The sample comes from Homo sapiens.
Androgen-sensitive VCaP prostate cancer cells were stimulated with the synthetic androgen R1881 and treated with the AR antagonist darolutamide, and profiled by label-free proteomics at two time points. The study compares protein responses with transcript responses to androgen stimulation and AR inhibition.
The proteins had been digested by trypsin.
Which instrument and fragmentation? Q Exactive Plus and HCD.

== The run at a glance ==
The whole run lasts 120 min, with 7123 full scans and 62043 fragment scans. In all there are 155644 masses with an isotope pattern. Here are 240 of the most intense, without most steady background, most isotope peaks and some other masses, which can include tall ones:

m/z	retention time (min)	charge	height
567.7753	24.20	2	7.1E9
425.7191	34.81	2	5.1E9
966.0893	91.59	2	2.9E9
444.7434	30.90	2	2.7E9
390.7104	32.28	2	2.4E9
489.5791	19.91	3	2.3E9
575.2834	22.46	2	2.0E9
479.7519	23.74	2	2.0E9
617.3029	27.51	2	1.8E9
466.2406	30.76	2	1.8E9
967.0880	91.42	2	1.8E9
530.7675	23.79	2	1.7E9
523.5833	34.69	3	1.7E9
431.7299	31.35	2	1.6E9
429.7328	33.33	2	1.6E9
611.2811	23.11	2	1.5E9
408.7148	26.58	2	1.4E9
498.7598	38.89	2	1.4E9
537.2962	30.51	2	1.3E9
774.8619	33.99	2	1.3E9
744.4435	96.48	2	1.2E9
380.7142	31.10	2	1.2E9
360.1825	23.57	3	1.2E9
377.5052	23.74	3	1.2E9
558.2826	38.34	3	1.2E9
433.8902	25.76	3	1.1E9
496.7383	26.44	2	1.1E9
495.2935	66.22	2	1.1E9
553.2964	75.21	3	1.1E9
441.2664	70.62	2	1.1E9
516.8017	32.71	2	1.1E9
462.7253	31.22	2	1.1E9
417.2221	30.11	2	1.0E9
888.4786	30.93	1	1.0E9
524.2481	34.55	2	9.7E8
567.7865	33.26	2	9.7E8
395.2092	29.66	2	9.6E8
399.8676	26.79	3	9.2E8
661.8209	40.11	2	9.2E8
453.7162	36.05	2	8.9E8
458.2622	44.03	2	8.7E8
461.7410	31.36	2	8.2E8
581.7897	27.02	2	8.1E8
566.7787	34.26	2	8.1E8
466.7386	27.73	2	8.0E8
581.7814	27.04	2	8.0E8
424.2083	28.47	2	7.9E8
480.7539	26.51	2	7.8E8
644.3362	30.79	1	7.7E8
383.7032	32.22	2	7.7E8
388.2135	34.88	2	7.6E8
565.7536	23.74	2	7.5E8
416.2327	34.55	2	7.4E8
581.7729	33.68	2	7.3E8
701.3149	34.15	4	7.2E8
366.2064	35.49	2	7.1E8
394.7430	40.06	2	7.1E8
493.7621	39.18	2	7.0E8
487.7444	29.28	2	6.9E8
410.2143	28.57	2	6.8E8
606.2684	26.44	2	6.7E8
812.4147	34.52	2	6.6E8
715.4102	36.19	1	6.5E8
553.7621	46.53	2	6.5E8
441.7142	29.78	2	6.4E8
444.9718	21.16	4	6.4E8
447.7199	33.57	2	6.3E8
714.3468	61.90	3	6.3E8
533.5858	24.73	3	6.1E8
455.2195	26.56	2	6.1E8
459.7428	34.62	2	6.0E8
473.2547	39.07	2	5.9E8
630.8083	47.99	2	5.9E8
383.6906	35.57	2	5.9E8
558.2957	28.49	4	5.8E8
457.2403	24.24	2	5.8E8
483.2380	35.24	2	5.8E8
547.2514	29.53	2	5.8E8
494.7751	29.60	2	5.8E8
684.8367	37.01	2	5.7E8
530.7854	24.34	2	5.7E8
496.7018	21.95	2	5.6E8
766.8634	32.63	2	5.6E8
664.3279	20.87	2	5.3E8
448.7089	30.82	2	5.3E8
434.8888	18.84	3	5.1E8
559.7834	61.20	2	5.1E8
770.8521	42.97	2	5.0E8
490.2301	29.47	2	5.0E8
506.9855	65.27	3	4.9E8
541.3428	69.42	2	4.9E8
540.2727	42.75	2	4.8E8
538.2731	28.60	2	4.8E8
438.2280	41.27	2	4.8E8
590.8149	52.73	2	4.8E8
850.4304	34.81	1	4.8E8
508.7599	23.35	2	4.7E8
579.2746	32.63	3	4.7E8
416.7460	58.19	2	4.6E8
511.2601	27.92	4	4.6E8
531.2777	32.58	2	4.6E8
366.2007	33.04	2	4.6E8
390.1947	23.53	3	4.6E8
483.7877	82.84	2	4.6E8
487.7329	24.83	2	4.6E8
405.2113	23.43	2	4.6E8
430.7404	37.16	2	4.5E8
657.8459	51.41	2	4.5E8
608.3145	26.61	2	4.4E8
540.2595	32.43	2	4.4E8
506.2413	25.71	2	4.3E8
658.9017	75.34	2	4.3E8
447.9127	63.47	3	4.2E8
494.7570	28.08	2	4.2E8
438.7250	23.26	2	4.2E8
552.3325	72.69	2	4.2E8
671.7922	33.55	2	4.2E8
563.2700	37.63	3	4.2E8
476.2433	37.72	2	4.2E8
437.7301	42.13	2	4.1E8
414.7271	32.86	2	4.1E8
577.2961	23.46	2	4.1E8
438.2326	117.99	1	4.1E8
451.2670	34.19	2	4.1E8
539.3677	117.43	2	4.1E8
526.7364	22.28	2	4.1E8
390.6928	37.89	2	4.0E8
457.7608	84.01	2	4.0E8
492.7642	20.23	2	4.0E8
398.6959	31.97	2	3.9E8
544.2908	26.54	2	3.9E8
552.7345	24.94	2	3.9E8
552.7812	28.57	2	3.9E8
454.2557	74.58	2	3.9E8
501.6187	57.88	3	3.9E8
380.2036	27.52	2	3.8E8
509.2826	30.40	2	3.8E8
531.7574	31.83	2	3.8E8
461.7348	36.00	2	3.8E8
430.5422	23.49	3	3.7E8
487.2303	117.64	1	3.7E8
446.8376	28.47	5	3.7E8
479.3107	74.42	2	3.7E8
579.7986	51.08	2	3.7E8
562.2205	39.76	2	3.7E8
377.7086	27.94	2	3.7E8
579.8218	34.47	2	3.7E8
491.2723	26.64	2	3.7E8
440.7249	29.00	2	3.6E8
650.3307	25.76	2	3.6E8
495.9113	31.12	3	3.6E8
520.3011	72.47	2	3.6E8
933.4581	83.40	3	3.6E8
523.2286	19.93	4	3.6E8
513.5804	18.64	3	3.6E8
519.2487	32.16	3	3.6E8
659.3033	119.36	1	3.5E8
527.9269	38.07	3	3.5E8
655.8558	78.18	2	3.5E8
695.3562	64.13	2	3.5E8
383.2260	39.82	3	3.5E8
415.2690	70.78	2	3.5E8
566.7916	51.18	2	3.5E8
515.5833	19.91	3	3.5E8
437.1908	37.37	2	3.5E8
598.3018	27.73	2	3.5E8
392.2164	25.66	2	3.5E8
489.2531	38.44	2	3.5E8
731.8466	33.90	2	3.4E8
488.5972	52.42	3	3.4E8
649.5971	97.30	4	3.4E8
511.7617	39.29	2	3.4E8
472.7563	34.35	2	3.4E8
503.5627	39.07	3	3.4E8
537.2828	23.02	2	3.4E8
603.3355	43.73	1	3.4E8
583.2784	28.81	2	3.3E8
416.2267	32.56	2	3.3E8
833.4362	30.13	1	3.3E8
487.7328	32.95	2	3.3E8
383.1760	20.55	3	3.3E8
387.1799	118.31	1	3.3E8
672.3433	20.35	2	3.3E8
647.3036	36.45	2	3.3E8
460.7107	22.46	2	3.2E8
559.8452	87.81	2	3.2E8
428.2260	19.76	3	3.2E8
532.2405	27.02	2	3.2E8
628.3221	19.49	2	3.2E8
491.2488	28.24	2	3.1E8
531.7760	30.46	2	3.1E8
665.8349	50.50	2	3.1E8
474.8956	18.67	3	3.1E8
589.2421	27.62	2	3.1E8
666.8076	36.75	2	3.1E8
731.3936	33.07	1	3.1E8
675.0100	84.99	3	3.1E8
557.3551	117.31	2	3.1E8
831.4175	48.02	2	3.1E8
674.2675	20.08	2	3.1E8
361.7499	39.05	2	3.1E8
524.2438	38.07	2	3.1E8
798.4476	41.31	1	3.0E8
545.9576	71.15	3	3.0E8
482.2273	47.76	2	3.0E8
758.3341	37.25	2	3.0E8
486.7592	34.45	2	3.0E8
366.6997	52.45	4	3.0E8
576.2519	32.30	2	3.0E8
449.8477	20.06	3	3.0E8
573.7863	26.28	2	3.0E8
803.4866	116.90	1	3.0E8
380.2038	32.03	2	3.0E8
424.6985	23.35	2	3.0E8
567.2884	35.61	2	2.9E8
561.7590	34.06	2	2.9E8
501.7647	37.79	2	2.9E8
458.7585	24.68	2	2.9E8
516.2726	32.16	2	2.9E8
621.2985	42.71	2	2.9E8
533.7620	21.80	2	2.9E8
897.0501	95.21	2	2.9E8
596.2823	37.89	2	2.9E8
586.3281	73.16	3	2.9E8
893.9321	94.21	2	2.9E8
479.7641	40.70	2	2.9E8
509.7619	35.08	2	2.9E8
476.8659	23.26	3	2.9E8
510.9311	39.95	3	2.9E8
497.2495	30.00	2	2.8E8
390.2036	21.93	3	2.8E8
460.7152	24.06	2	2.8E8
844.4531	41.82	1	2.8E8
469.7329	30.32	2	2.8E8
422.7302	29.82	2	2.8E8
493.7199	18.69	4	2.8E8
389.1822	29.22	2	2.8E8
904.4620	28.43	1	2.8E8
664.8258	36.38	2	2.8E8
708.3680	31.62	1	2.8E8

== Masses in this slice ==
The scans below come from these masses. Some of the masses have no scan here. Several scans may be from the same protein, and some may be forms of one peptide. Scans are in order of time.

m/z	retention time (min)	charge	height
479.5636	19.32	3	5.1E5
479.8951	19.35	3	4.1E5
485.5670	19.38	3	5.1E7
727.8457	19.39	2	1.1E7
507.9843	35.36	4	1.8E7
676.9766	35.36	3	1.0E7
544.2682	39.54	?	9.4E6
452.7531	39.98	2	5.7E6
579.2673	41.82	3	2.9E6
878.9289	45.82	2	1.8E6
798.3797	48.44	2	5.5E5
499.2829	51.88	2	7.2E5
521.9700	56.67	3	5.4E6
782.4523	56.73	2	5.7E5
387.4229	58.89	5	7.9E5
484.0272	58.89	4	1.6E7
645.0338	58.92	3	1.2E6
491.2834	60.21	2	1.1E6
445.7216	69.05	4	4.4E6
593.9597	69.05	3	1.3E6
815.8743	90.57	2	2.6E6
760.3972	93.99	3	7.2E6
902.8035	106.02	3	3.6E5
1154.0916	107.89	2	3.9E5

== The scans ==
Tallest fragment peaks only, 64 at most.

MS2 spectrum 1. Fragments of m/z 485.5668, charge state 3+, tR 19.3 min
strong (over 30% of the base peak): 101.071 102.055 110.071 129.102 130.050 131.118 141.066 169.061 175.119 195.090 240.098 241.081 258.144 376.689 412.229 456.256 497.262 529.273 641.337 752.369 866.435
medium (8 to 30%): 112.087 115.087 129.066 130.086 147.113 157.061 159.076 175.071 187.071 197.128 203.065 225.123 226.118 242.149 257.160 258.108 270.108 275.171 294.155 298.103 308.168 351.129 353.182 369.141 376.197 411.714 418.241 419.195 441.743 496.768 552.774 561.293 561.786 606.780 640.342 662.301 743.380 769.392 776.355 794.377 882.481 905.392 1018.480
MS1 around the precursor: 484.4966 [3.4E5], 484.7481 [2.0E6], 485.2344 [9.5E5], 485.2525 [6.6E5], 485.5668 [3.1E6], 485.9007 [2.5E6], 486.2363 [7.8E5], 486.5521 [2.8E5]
Likeliest peptide: EGEEQLQTQHQK
Probability: 99%
Could also be: -
Protein: DNA-directed RNA polymerase II subunit RPB2 (POLR2B, P30876)
Explained peaks: 147.11 y(1), 275.17 y(2), 412.23 y(3), 641.34 y(5), 769.39 y(6), 882.48 y(7), 441.74 y(7)(2+), 187.07 b(2), 129.10 y(1)-H2O, 130.09 y(1)-NH3, 257.16 y(2)-H2O, 258.14 y(2)-NH3, 752.37 y(6)-NH3, 376.20 y(6)-H2O(2+), 376.69 y(6)-NH3(2+), 496.77 y(8)-H2O(2+), 497.26 y(8)-NH3(2+), 561.29 y(9)-H2O(2+), 169.06 b(2)-H2O, 298.10 b(3)-H2O, 102.06 a(1), 159.08 a(2), 101.07 imm. Q, 110.07 imm. H

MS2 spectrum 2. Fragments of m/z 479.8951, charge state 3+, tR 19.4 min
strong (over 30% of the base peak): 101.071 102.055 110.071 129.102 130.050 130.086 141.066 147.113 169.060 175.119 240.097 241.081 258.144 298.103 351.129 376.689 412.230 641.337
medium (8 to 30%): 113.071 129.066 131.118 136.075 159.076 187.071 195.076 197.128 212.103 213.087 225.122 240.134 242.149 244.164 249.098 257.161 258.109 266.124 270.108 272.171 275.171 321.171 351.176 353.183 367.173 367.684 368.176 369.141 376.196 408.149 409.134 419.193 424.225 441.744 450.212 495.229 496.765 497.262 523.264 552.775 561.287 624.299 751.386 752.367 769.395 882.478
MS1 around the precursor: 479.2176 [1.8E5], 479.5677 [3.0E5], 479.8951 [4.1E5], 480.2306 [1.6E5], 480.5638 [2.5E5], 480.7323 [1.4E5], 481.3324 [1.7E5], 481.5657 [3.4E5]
Likeliest peptide: no peptide assigned

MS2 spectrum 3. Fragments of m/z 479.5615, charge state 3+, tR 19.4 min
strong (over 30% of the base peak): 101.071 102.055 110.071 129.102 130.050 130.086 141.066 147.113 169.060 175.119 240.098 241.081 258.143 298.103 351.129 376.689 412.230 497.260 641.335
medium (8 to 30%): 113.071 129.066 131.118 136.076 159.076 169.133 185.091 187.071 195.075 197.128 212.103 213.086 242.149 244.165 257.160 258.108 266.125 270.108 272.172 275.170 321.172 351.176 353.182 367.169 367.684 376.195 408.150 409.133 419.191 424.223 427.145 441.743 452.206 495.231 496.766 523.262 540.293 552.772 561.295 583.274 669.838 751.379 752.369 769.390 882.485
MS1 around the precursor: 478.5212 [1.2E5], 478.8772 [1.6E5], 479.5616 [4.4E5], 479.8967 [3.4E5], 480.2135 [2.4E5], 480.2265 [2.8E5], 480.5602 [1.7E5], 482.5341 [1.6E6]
Relative to scan 1, this peptide measures about 18.02 Da lighter. Shared peaks include that scan's b(2), y(1), y(2), y(3), y(5), y(6), y(7) and y(7)(2+).
Likeliest peptide: EGEE[Dehydrated]QLQTQHQK
Probability: 75%
Could also be: EGE[Dehydrated]EQLQTQHQK, 10%; another sequence or form, 15%
These differ only in where the modification sits.
Protein: DNA-directed RNA polymerase II subunit RPB2 (POLR2B, P30876)
Explained peaks (first sequence): 147.11 y(1), 275.17 y(2), 412.23 y(3), 540.29 y(4), 641.34 y(5), 321.17 y(5)(2+), 769.39 y(6), 882.49 y(7), 441.74 y(7)(2+), 187.07 b(2), 427.15 b(4), 129.10 y(1)-H2O, 130.09 y(1)-NH3, 257.16 y(2)-H2O, 258.14 y(2)-NH3, 523.26 y(4)-NH3, 751.38 y(6)-H2O, 752.37 y(6)-NH3, 376.20 y(6)-H2O(2+), 376.69 y(6)-NH3(2+), 496.77 y(8)-H2O(2+), 497.26 y(8)-NH3(2+), 552.77 y(9)-NH3(2+), 169.06 b(2)-H2O, 298.10 b(3)-H2O, 409.13 b(4)-H2O, 102.06 a(1), 159.08 a(2), 212.10 int(E[Dehydrated]Q-CO), 213.09 int(EE[Dehydrated]-CO), 240.10 int(E[Dehydrated]Q), 241.08 int(EE[Dehydrated]), 242.15 int(QL), 266.13 int(QH), 353.18 int(E[Dehydrated]QL), 495.23 int(QTQH), 101.07 imm. Q, 110.07 imm. H

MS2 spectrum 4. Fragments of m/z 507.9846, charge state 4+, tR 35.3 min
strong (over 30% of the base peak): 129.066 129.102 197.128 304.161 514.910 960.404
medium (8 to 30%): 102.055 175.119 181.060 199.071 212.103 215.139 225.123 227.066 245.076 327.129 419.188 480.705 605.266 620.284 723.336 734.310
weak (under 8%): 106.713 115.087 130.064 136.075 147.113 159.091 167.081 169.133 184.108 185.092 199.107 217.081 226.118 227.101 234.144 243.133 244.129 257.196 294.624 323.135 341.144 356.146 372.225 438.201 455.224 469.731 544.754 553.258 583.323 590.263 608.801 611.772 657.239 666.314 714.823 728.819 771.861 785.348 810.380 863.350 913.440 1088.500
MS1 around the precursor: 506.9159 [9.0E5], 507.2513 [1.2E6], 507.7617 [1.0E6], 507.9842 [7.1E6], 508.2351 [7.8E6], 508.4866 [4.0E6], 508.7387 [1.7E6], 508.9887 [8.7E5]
Likeliest peptide: EIEDPNDKKPEEWDER
Probability: 99%
Could also be: -
Protein: Calmegin (CLGN, O14967)
Explained peaks: 175.12 y(1), 304.16 y(2), 419.19 y(3), 605.27 y(4), 734.31 y(5), 863.35 y(6), 960.40 y(7), 480.71 y(7)(2+), 1088.50 y(8), 544.75 y(8)(2+), 608.80 y(9)(2+), 666.31 y(10)(2+), 723.34 y(11)(2+), 771.86 y(12)(2+), 514.91 y(12)(3+), 553.26 y(13)(3+), 243.13 b(2), 294.62 y(4)-NH3(2+), 714.82 y(11)-NH3(2+), 225.12 b(2)-H2O, 102.06 a(1), 215.14 a(2), 184.11 int(PN-CO), 199.11 int(PE-CO), 212.10 int(PN), 217.08 int(ED-CO), 227.07 int(ED-H2O), 227.10 int(PE), 244.13 int(DK), 245.08 int(ED), 257.20 int(KK), 327.13 int(DPN), 356.15 int(PEE), 372.23 int(DKK), 455.22 int(PNDK), 583.32 int(PNDKK), 159.09 imm. W

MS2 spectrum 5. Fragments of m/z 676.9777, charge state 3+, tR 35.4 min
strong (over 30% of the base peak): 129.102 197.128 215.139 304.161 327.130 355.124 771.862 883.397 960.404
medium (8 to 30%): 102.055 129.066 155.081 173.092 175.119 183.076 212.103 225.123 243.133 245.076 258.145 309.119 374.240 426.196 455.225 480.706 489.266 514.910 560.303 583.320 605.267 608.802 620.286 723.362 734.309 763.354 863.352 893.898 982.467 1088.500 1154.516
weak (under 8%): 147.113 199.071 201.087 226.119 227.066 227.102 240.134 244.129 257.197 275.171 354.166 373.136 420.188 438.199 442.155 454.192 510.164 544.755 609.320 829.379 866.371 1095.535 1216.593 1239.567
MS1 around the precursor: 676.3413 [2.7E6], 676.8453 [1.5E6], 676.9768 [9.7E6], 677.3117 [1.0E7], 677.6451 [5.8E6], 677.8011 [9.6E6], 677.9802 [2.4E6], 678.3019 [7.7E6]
Same neutral mass as scan 4, in a different charge state and at about the same time. The peaks in common include that scan's y(5), y(6), y(7), y(7)(2+), y(8), y(8)(2+), y(9)(2+) and y(12)(2+).
Likeliest peptide: EIEDPNDKKPEEWDER
Probability: 99%
Could also be: -
Protein: Calmegin (CLGN, O14967)
Explained peaks: 175.12 y(1), 304.16 y(2), 605.27 y(4), 734.31 y(5), 863.35 y(6), 960.40 y(7), 480.71 y(7)(2+), 1088.50 y(8), 544.76 y(8)(2+), 1216.59 y(9), 608.80 y(9)(2+), 771.86 y(12)(2+), 829.38 y(13)(2+), 893.90 y(14)(2+), 243.13 b(2), 763.35 y(12)-NH3(2+), 225.12 b(2)-H2O, 354.17 b(3)-H2O, 102.06 a(1), 215.14 a(2), 212.10 int(PN), 227.07 int(ED-H2O), 227.10 int(PE), 244.13 int(DK), 245.08 int(ED), 257.20 int(KK), 327.13 int(DPN), 442.16 int(DPND), 455.23 int(PNDK), 583.32 int(PNDKK)

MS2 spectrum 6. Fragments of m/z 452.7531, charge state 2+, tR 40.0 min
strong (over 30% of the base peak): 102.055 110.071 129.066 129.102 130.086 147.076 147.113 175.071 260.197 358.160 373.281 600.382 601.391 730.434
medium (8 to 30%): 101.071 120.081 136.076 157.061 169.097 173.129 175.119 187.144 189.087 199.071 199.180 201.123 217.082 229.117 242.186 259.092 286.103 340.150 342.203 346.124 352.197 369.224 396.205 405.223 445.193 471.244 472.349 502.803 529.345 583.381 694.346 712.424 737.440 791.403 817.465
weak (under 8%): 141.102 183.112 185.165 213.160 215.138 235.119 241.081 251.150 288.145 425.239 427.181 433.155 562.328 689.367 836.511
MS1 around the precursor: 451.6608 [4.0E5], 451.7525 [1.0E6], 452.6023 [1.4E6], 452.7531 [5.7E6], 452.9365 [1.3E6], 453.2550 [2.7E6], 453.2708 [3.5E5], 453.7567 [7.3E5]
Likeliest peptide: SSEEVILK
Probability: 99%
Could also be: -
Protein: Acyl-coenzyme A thioesterase THEM4 (THEM4, Q5T1C6)
Explained peaks: 147.11 y(1), 260.20 y(2), 373.28 y(3), 472.35 y(4), 601.39 y(5), 730.43 y(6), 817.47 y(7), 175.07 b(2), 433.16 b(4), 129.10 y(1)-H2O, 130.09 y(1)-NH3, 242.19 y(2)-H2O, 583.38 y(5)-H2O, 712.42 y(6)-H2O, 157.06 b(2)-H2O, 286.10 b(3)-H2O, 147.08 a(2), 340.15 int(EEV-H2O), 342.20 int(EVI), 346.12 int(SEE), 358.16 int(EEV), 445.19 int(SEEV), 471.24 int(EEVI), 102.06 imm. E

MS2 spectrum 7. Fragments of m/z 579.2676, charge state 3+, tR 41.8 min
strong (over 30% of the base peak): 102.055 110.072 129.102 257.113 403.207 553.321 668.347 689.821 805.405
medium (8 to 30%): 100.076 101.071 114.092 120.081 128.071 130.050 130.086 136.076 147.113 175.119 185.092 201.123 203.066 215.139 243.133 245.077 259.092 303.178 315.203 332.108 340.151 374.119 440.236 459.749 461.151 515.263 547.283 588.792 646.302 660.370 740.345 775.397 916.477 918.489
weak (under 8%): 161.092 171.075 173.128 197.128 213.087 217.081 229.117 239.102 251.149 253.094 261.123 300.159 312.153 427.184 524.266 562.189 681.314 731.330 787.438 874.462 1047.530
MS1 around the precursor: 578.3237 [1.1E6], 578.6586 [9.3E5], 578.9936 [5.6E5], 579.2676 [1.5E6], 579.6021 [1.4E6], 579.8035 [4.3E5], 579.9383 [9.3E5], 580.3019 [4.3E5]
Likeliest peptide: [Formyl]-VETSDEEIHDLHQR
Probability: 85%
Could also be: another sequence or form, 15%
Protein: Epoxide hydrolase 1 (EPHX1, P07099)
Explained peaks: 175.12 y(1), 303.18 y(2), 440.24 y(3), 553.32 y(4), 668.35 y(5), 805.41 y(6), 403.21 y(6)(2+), 918.49 y(7), 459.75 y(7)(2+), 1047.53 y(8), 524.27 y(8)(2+), 588.79 y(9)(2+), 646.30 y(10)(2+), 689.82 y(11)(2+), 740.35 y(12)(2+), 128.07 b(1), 257.11 b(2), 515.26 y(8)-H2O(2+), 239.10 b(2)-H2O, 340.15 b(3)-H2O, 427.18 b(4)-H2O, 100.08 a(1), 229.12 a(2), 203.07 int(SD), 215.14 int(EI-CO), 217.08 int(DE-CO), 243.13 int(EI), 245.08 int(DE), 251.15 int(IH), 253.09 int(HD), 259.09 int(EE), 332.11 int(SDE), 374.12 int(DEE), 461.15 int(SDEE), 101.07 imm. Q, 102.06 imm. E, 110.07 imm. H

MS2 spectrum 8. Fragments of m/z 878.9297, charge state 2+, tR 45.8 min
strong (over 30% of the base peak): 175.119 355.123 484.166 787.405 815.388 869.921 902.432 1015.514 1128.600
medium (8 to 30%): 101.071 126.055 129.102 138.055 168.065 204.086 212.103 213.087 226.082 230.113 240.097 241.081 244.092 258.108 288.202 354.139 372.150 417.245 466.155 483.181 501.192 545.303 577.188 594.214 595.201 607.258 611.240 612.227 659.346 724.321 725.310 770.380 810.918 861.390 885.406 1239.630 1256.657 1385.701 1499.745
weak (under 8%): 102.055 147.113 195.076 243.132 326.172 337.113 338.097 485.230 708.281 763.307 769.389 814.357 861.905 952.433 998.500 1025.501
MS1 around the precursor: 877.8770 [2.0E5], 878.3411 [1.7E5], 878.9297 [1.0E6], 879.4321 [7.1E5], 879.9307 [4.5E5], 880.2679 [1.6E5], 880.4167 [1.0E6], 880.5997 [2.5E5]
Likeliest peptide: QENEQLLDQNQEIR
Probability: 99%
Could also be: -
Protein: Keratinocyte-associated protein 3 (KRTCAP3, Q53RY4) (or a close relative)
Explained peaks: 175.12 y(1), 288.20 y(2), 417.25 y(3), 545.30 y(4), 659.35 y(5), 787.41 y(6), 902.43 y(7), 1015.51 y(8), 1128.60 y(9), 1256.66 y(10), 1385.70 y(11), 1499.75 y(12), 258.11 b(2), 372.15 b(3), 501.19 b(4), 769.39 y(6)-H2O, 770.38 y(6)-NH3, 885.41 y(7)-NH3, 1239.63 y(10)-NH3, 240.10 b(2)-H2O, 241.08 b(2)-NH3, 354.14 b(3)-H2O, 355.12 b(3)-NH3, 483.18 b(4)-H2O, 484.17 b(4)-NH3, 611.24 b(5)-H2O, 612.23 b(5)-NH3, 724.32 b(6)-H2O, 725.31 b(6)-NH3, 952.43 b(8)-H2O, 101.07 a(1), 230.11 a(2), 869.92 precursor-H2O(2+), 226.08 int(EN-H2O), 243.13 int(EI), 244.09 int(EN), 102.06 imm. E

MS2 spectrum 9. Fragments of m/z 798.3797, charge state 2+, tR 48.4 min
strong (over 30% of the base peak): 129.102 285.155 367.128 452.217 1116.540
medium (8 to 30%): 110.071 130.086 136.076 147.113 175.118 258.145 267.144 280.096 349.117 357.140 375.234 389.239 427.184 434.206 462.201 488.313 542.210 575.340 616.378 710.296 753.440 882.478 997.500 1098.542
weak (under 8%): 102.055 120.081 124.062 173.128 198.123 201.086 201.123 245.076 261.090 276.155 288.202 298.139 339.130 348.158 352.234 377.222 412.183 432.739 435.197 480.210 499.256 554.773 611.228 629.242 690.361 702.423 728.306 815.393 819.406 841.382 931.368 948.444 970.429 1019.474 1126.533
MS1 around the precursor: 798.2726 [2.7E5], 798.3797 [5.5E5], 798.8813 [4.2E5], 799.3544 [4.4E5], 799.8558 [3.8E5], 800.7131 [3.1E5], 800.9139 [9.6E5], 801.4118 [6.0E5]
Likeliest peptide: KC[Trioxidation]SLPAEEDSVLEK
Probability: 55%
Could also be: another sequence or form, 45%
Protein: Microtubule-associated protein 4 (MAP4, P27816), if the peptide is right
Explained peaks: 147.11 y(1), 276.16 y(2), 389.24 y(3), 488.31 y(4), 575.34 y(5), 690.36 y(6), 819.41 y(7), 948.44 y(8), 1116.54 y(10), 280.10 b(2), 367.13 b(3), 480.21 b(4), 129.10 y(1)-H2O, 130.09 y(1)-NH3, 258.15 y(2)-H2O, 1098.54 y(10)-H2O, 349.12 b(3)-H2O, 462.20 b(4)-H2O, 339.13 a(3), 452.22 a(4), 298.14 int(PAE), 427.18 int(PAEE), 542.21 int(PAEED), 629.24 int(PAEEDS), 102.06 imm. E

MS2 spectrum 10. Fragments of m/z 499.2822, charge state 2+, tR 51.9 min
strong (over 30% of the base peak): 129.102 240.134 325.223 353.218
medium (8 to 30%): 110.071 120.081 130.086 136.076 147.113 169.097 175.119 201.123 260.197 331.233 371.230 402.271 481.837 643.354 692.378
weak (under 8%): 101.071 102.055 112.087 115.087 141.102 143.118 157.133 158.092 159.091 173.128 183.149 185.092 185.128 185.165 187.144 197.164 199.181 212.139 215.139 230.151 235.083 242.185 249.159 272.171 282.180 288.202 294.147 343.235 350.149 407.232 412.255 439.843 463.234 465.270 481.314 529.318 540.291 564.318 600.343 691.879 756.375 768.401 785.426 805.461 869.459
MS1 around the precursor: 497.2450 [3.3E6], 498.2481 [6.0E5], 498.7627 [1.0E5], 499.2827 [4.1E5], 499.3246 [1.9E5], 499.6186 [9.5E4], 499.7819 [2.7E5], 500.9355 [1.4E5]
Likeliest peptide: KLYWLM[Oxidation]K
Probability: 90%
Could also be: -
Protein: Leucyl-cystinyl aminopeptidase (LNPEP, Q9UIQ6)
Explained peaks: 147.11 y(1), 294.15 y(2), 407.23 y(3), 756.38 y(5), 869.46 y(6), 242.19 b(2), 129.10 y(1)-H2O, 130.09 y(1)-NH3, 230.15 y(2)-CH4SO, 343.24 y(3)-CH4SO, 692.38 y(5)-CH4SO, 805.46 y(6)-CH4SO, 136.08 imm. Y, 159.09 imm. W

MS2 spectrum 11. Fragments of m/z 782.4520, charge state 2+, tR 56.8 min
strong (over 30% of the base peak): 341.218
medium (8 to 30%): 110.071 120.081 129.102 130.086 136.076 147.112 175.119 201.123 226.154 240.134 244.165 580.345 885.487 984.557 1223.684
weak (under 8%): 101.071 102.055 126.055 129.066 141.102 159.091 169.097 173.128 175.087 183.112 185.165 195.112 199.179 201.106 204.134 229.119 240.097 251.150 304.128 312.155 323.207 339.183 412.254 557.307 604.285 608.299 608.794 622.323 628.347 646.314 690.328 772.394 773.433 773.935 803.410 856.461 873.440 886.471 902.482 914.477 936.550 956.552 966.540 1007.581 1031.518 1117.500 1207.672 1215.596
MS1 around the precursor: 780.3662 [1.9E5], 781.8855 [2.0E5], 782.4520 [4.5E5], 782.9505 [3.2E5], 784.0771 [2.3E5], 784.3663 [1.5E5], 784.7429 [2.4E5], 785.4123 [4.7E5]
Likeliest peptide: KPMSLASGLVPAAPPK
Probability: 99%
Could also be: -
Protein: Microtubule-associated protein 4 (MAP4, P27816)
Explained peaks: 147.11 y(1), 244.17 y(2), 341.22 y(3), 412.25 y(4), 580.35 y(6), 936.55 y(10), 1007.58 y(11), 226.15 b(2), 557.31 b(5), 628.35 b(6), 772.39 b(8), 885.49 b(9), 984.56 b(10), 1223.68 b(13), 129.10 y(1)-H2O, 130.09 y(1)-NH3, 323.21 y(3)-H2O, 339.18 b(3)-H2O, 966.54 b(10)-H2O, 956.55 a(10), 773.43 precursor-H2O(2+), 773.94 precursor-NH3(2+), 141.10 int(PA-CO), 169.10 int(PA), 173.13 int(SL-CO), 183.11 int(SL-H2O), 195.11 int(PP), 201.12 int(SL), 240.13 int(PAA)

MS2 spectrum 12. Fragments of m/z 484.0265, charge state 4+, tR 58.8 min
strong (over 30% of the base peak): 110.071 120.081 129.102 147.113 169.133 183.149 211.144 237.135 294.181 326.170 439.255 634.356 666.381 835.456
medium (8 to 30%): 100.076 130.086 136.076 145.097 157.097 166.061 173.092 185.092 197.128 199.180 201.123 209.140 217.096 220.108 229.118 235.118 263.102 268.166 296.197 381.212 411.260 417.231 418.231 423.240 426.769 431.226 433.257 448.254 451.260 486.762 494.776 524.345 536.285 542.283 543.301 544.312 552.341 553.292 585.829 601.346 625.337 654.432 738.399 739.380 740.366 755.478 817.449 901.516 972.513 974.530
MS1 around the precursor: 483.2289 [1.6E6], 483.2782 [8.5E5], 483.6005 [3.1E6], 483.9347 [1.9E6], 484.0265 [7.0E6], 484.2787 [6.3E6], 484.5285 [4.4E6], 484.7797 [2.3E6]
Likeliest peptide: LPLDINPVVHPHGHIFK
Probability: 99%
Could also be: -
Protein: Tubulin--tyrosine ligase-like protein 12 (TTLL12, Q14166)
Explained peaks: 147.11 y(1), 294.18 y(2), 601.35 y(5), 738.40 y(6), 835.46 y(7), 418.23 y(7)(2+), 972.51 y(8), 486.76 y(8)(2+), 585.83 y(10)(2+), 634.36 y(11)(2+), 423.24 y(11)(3+), 211.14 b(2), 439.26 b(4), 552.34 b(5), 666.38 b(6), 129.10 y(1)-H2O, 130.09 y(1)-NH3, 183.15 a(2), 411.26 a(4), 524.35 a(5), 169.13 int(PV-CO), 197.13 int(PV), 201.12 int(LD-CO), 209.14 int(VH-CO), 229.12 int(LD), 235.12 int(HP), 237.14 int(VH), 296.20 int(PVV), 326.17 int(PLD), 433.26 int(PVVH), 542.28 int(PHGHI), 110.07 imm. H, 120.08 imm. F

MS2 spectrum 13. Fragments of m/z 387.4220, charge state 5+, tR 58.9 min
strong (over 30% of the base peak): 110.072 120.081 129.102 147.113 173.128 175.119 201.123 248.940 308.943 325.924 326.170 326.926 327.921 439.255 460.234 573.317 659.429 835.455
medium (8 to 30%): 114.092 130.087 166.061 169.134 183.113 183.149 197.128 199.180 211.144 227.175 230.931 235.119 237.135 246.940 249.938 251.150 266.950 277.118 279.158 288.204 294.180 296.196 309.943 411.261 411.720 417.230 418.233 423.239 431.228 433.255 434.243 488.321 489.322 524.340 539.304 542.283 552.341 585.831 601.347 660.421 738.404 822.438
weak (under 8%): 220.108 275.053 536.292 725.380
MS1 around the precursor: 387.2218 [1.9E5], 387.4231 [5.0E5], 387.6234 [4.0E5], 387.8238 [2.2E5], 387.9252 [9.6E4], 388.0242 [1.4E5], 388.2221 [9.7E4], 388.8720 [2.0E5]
The same neutral mass as scan 12, at another charge and at about the same time. Shared peaks include that scan's y(1), y(2), y(5), y(6), y(7), y(7)(2+), y(10)(2+) and y(11)(3+).
Likeliest peptide: LPLDINPVVHPHGHIFK
Probability: 99%
Could also be: -
Protein: Tubulin--tyrosine ligase-like protein 12 (TTLL12, Q14166)
Explained peaks: 147.11 y(1), 294.18 y(2), 601.35 y(5), 201.12 y(5)(3+), 738.40 y(6), 835.46 y(7), 418.23 y(7)(2+), 279.16 y(7)(3+), 536.29 y(9)(2+), 585.83 y(10)(2+), 423.24 y(11)(3+), 211.14 b(2), 439.26 b(4), 552.34 b(5), 129.10 y(1)-H2O, 130.09 y(1)-NH3, 183.15 a(2), 411.26 a(4), 524.34 a(5), 296.20 int(PVV), 326.17 int(PLD), 433.26 int(PVVH), 542.28 int(PHGHI), 110.07 imm. H, 120.08 imm. F

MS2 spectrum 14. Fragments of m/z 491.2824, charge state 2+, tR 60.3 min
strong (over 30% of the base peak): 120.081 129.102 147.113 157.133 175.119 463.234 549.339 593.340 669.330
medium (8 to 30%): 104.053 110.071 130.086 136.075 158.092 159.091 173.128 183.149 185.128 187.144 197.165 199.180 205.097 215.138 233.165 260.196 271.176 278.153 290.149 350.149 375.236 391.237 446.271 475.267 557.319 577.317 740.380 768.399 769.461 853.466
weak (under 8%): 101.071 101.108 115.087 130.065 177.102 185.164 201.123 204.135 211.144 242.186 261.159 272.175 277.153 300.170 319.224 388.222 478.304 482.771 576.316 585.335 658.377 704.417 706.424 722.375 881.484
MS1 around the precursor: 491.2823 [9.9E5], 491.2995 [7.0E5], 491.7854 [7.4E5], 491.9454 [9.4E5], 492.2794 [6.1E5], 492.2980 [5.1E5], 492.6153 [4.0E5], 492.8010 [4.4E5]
Against scan 10, the neutral mass is about 16.00 Da lighter. Shared peaks include that scan's b(2) and y(1). Moved by the same mass: that scan's y(2) to 278.15, y(3) to 391.24, y(5) to 740.38, y(6) to 853.47.
Likeliest peptide: KLYWLMK
Probability: 99%
Could also be: -
Protein: Leucyl-cystinyl aminopeptidase (LNPEP, Q9UIQ6)
Explained peaks: 147.11 y(1), 278.15 y(2), 391.24 y(3), 577.32 y(4), 740.38 y(5), 853.47 y(6), 242.19 b(2), 704.42 b(5), 129.10 y(1)-H2O, 130.09 y(1)-NH3, 388.22 b(3)-NH3, 101.11 a(1), 482.77 precursor-NH3(2+), 463.23 int(LYW), 576.32 int(LYWL), 104.05 imm. M, 136.08 imm. Y, 159.09 imm. W

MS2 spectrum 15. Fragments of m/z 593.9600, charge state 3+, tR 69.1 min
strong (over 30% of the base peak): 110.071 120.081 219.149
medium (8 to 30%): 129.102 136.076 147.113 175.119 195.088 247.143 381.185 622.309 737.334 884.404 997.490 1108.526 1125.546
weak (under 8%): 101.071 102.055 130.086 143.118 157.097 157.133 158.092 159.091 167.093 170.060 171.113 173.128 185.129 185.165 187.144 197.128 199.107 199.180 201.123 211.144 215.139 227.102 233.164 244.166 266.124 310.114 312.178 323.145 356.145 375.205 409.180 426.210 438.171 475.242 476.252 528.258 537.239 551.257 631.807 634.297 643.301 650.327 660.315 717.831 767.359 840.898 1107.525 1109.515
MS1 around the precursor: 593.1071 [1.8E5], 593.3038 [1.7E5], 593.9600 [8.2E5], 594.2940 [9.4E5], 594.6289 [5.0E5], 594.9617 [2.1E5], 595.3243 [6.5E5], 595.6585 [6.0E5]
Likeliest peptide: VFVDGHQLFDFYHR
Probability: 99%
Could also be: -
Protein: Galectin-related protein (LGALSL, Q3ZCW2)
Explained peaks: 175.12 y(1), 312.18 y(2), 475.24 y(3), 622.31 y(4), 737.33 y(5), 884.40 y(6), 997.49 y(7), 1125.55 y(8), 631.81 y(9)(2+), 660.32 y(10)(2+), 717.83 y(11)(2+), 767.36 y(12)(2+), 840.90 y(13)(2+), 247.14 b(2), 158.09 y(1)-NH3, 1107.53 y(8)-H2O, 1108.53 y(8)-NH3, 219.15 a(2), 167.09 int(GH-CO), 195.09 int(GH), 266.12 int(HQ), 310.11 int(DGH), 323.15 int(GHQ), 409.18 int(VDGH), 438.17 int(DGHQ), 101.07 imm. Q, 110.07 imm. H, 120.08 imm. F, 136.08 imm. Y

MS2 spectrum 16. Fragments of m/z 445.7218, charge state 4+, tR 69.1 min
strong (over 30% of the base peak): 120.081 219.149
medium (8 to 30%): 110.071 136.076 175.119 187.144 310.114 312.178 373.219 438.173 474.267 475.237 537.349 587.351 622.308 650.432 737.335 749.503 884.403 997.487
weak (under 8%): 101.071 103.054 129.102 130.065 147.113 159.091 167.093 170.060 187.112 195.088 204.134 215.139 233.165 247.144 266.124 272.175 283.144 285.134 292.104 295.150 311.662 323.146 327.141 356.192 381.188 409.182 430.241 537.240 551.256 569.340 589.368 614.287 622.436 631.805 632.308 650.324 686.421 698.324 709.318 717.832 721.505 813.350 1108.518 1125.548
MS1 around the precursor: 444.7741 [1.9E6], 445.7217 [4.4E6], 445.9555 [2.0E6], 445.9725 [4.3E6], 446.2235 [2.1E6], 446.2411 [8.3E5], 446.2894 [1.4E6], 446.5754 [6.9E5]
The same neutral mass as scan 15, in a different charge state and at about the same time. Recurring here: that scan's y(3), y(4), y(5), y(6), y(7), y(8), y(9)(2+) and y(11)(2+).
Likeliest peptide: VFVDGHQLFDFYHR
Probability: 99%
Could also be: -
Protein: Galectin-related protein (LGALSL, Q3ZCW2)
Explained peaks: 175.12 y(1), 312.18 y(2), 475.24 y(3), 622.31 y(4), 737.34 y(5), 884.40 y(6), 997.49 y(7), 1125.55 y(8), 631.81 y(9)(2+), 717.83 y(11)(2+), 247.14 b(2), 295.15 y(2)-NH3, 1108.52 y(8)-NH3, 709.32 y(11)-NH3(2+), 219.15 a(2), 167.09 int(GH-CO), 195.09 int(GH), 266.12 int(HQ), 310.11 int(DGH), 323.15 int(GHQ), 409.18 int(VDGH), 438.17 int(DGHQ), 101.07 imm. Q, 110.07 imm. H, 120.08 imm. F, 136.08 imm. Y, 632.31 y(9)(2+)+i

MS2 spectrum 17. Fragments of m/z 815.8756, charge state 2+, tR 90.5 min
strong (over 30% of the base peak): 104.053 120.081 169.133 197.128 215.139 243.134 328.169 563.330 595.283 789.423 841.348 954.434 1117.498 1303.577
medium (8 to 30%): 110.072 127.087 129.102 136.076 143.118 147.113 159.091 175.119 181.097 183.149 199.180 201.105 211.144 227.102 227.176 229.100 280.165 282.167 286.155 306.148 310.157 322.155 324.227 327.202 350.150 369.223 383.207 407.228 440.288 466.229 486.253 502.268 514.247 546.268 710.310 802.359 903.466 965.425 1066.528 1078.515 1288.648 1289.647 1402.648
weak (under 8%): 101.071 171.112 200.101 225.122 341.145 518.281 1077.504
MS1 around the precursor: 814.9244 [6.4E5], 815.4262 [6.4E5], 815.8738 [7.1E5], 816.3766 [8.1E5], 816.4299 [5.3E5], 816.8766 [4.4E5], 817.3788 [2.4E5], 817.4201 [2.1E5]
Likeliest peptide: MPVWYIMDEFGSR
Probability: 99%
Could also be: -
Protein: Tubulin--tyrosine ligase-like protein 12 (TTLL12, Q14166)
Explained peaks: 175.12 y(1), 595.28 y(5), 710.31 y(6), 841.35 y(7), 954.43 y(8), 1117.50 y(9), 1303.58 y(10), 1402.65 y(11), 229.10 b(2), 328.17 b(3), 514.25 b(4), 310.16 b(3)-H2O, 201.11 a(2), 486.25 a(4), 169.13 int(PV-CO), 197.13 int(PV), 286.16 int(VW), 322.16 int(WY-CO), 350.15 int(WY), 383.21 int(PVW), 546.27 int(PVWY), 104.05 imm. M, 120.08 imm. F, 136.08 imm. Y, 159.09 imm. W

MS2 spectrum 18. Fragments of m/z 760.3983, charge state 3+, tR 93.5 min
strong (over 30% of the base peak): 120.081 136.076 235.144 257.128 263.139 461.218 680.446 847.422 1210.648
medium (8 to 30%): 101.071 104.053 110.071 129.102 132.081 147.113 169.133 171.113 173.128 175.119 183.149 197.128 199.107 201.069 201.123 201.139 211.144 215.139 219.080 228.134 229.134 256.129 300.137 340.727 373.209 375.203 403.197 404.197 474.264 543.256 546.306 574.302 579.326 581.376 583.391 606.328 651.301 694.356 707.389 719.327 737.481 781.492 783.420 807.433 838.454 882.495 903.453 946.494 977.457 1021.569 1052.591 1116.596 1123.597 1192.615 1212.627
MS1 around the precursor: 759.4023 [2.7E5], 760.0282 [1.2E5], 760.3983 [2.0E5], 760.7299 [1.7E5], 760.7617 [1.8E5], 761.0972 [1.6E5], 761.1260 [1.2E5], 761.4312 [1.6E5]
Likeliest peptide: VYVPTGFSAFPFELLHTPEK
Probability: 90%
Could also be: -
Protein: Epoxide hydrolase 1 (EPHX1, P07099)
Explained peaks: 147.11 y(1), 373.21 y(3), 1210.65 y(10), 263.14 b(2), 129.10 y(1)-H2O, 235.14 a(2), 256.13 int(PTG), 403.20 int(PTGF), 110.07 imm. H, 120.08 imm. F, 136.08 imm. Y

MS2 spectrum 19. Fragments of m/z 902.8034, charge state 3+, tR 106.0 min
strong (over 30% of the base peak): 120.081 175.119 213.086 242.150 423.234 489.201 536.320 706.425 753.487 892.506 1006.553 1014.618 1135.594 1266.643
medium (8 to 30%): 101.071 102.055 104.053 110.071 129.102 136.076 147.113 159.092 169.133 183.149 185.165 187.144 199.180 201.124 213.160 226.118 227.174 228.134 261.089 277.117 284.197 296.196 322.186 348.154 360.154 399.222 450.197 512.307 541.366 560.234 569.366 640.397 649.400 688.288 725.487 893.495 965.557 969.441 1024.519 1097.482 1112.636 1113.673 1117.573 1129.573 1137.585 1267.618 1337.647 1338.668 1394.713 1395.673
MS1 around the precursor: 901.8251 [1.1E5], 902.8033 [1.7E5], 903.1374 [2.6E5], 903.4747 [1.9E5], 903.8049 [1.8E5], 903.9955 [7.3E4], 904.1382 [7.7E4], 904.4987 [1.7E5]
Likeliest peptide: KLDLVAIPDFEAGAMENWGLLTFR
Probability: 99%
Could also be: -
Protein: Leucyl-cystinyl aminopeptidase (LNPEP, Q9UIQ6)
Explained peaks: 175.12 y(1), 322.19 y(2), 423.23 y(3), 536.32 y(4), 649.40 y(5), 706.43 y(6), 892.51 y(7), 1006.55 y(8), 1135.59 y(9), 1266.64 y(10), 1337.65 y(11), 1394.71 y(12), 569.37 b(5), 640.40 b(6), 753.49 b(7), 965.56 b(9), 1112.64 b(10), 1117.57 y(9)-H2O, 185.17 int(LV-CO), 199.18 int(LL-CO), 213.09 int(PD), 213.16 int(LV), 227.17 int(LL), 261.09 int(ME), 277.12 int(FE), 284.20 int(LVA), 348.15 int(FEA), 360.15 int(PDF), 399.22 int(DLVA), 489.20 int(PDFE), 560.23 int(PDFEA), 102.06 imm. E, 104.05 imm. M, 120.08 imm. F, 159.09 imm. W

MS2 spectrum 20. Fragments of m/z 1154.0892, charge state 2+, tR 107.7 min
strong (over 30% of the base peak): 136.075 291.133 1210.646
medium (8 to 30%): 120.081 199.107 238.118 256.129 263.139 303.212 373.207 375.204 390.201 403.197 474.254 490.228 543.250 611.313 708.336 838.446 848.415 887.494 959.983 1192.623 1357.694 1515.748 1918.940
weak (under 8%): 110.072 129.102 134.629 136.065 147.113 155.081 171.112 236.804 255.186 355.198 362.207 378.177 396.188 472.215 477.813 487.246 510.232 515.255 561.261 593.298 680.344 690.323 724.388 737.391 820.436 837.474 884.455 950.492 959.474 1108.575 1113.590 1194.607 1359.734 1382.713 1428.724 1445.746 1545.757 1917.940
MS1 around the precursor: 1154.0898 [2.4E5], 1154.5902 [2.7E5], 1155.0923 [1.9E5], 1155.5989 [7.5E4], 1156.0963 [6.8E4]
Relative to scan 18, the neutral mass is about 27.99 Da heavier. Shared peaks include that scan's y(1), y(3) and y(10). Moved by the same mass: scan 18's b(2) to 291.13.
Likeliest peptide: [Formyl]-VYVPTGFSAFPFELLHTPEK
Probability: 85%
Could also be: another sequence or form, 15%
Protein: Epoxide hydrolase 1 (EPHX1, P07099)
Explained peaks: 147.11 y(1), 373.21 y(3), 474.25 y(4), 611.31 y(5), 724.39 y(6), 837.47 y(7), 1113.59 y(9), 1210.65 y(10), 1357.69 y(11), 959.47 y(17)(2+), 291.13 b(2), 390.20 b(3), 487.25 b(4), 129.10 y(1)-H2O, 355.20 y(3)-H2O, 593.30 y(5)-H2O, 1192.62 y(10)-H2O, 950.49 y(17)-H2O(2+), 263.14 a(2), 362.21 a(3), 171.11 int(PT-CO), 199.11 int(PT), 238.12 int(PTG-H2O), 256.13 int(PTG), 403.20 int(PTGF), 490.23 int(PTGFS), 561.26 int(PTGFSA), 737.39 int(PFELLH), 110.07 imm. H, 120.08 imm. F, 136.08 imm. Y, 959.98 y(17)(2+)+i

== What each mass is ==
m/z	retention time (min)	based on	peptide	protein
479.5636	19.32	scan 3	EGEE[Dehydrated]QLQTQHQK (site uncertain)	POLR2B
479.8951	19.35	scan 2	no label	-
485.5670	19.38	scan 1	EGEEQLQTQHQK	POLR2B
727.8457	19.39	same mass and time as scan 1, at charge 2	EGEEQLQTQHQK	POLR2B
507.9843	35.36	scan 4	EIEDPNDKKPEEWDER	CLGN
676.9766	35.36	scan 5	EIEDPNDKKPEEWDER	CLGN
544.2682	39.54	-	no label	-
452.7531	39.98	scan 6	SSEEVILK	THEM4
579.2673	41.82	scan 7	[Formyl]-VETSDEEIHDLHQR	EPHX1
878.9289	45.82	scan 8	QENEQLLDQNQEIR	KRTCAP3 (or a close relative)
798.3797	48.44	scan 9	KC[Trioxidation]SLPAEEDSVLEK (uncertain)	MAP4, if the peptide is right
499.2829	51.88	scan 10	KLYWLM[Oxidation]K	LNPEP
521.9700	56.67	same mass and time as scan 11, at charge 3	KPMSLASGLVPAAPPK	MAP4
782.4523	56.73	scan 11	KPMSLASGLVPAAPPK	MAP4
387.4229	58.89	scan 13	LPLDINPVVHPHGHIFK	TTLL12
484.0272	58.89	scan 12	LPLDINPVVHPHGHIFK	TTLL12
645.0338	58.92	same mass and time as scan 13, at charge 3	LPLDINPVVHPHGHIFK	TTLL12
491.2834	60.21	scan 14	KLYWLMK	LNPEP
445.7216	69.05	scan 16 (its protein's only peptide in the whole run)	VFVDGHQLFDFYHR	LGALSL (rests on one peptide)
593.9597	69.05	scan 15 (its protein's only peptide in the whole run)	VFVDGHQLFDFYHR	LGALSL (rests on one peptide)
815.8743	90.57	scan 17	MPVWYIMDEFGSR	TTLL12
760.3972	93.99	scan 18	VYVPTGFSAFPFELLHTPEK	EPHX1
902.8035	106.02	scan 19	KLDLVAIPDFEAGAMENWGLLTFR	LNPEP
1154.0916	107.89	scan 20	[Formyl]-VYVPTGFSAFPFELLHTPEK	EPHX1

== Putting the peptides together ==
- Scans 7, 18 and 20: 2 peptides of Epoxide hydrolase 1 (EPHX1, P07099). These scans cover residues 53-66 and 392-411 of its 455 residues.
- Scans 10, 14 and 19: 2 peptides of Leucyl-cystinyl aminopeptidase (LNPEP, Q9UIQ6). These scans cover residues 416-439 and 905-911 of its 1025 residues.
- Scans 12, 13 and 17: 2 peptides of Tubulin--tyrosine ligase-like protein 12 (TTLL12, Q14166). These scans cover residues 188-200 and 290-306 of its 644 residues.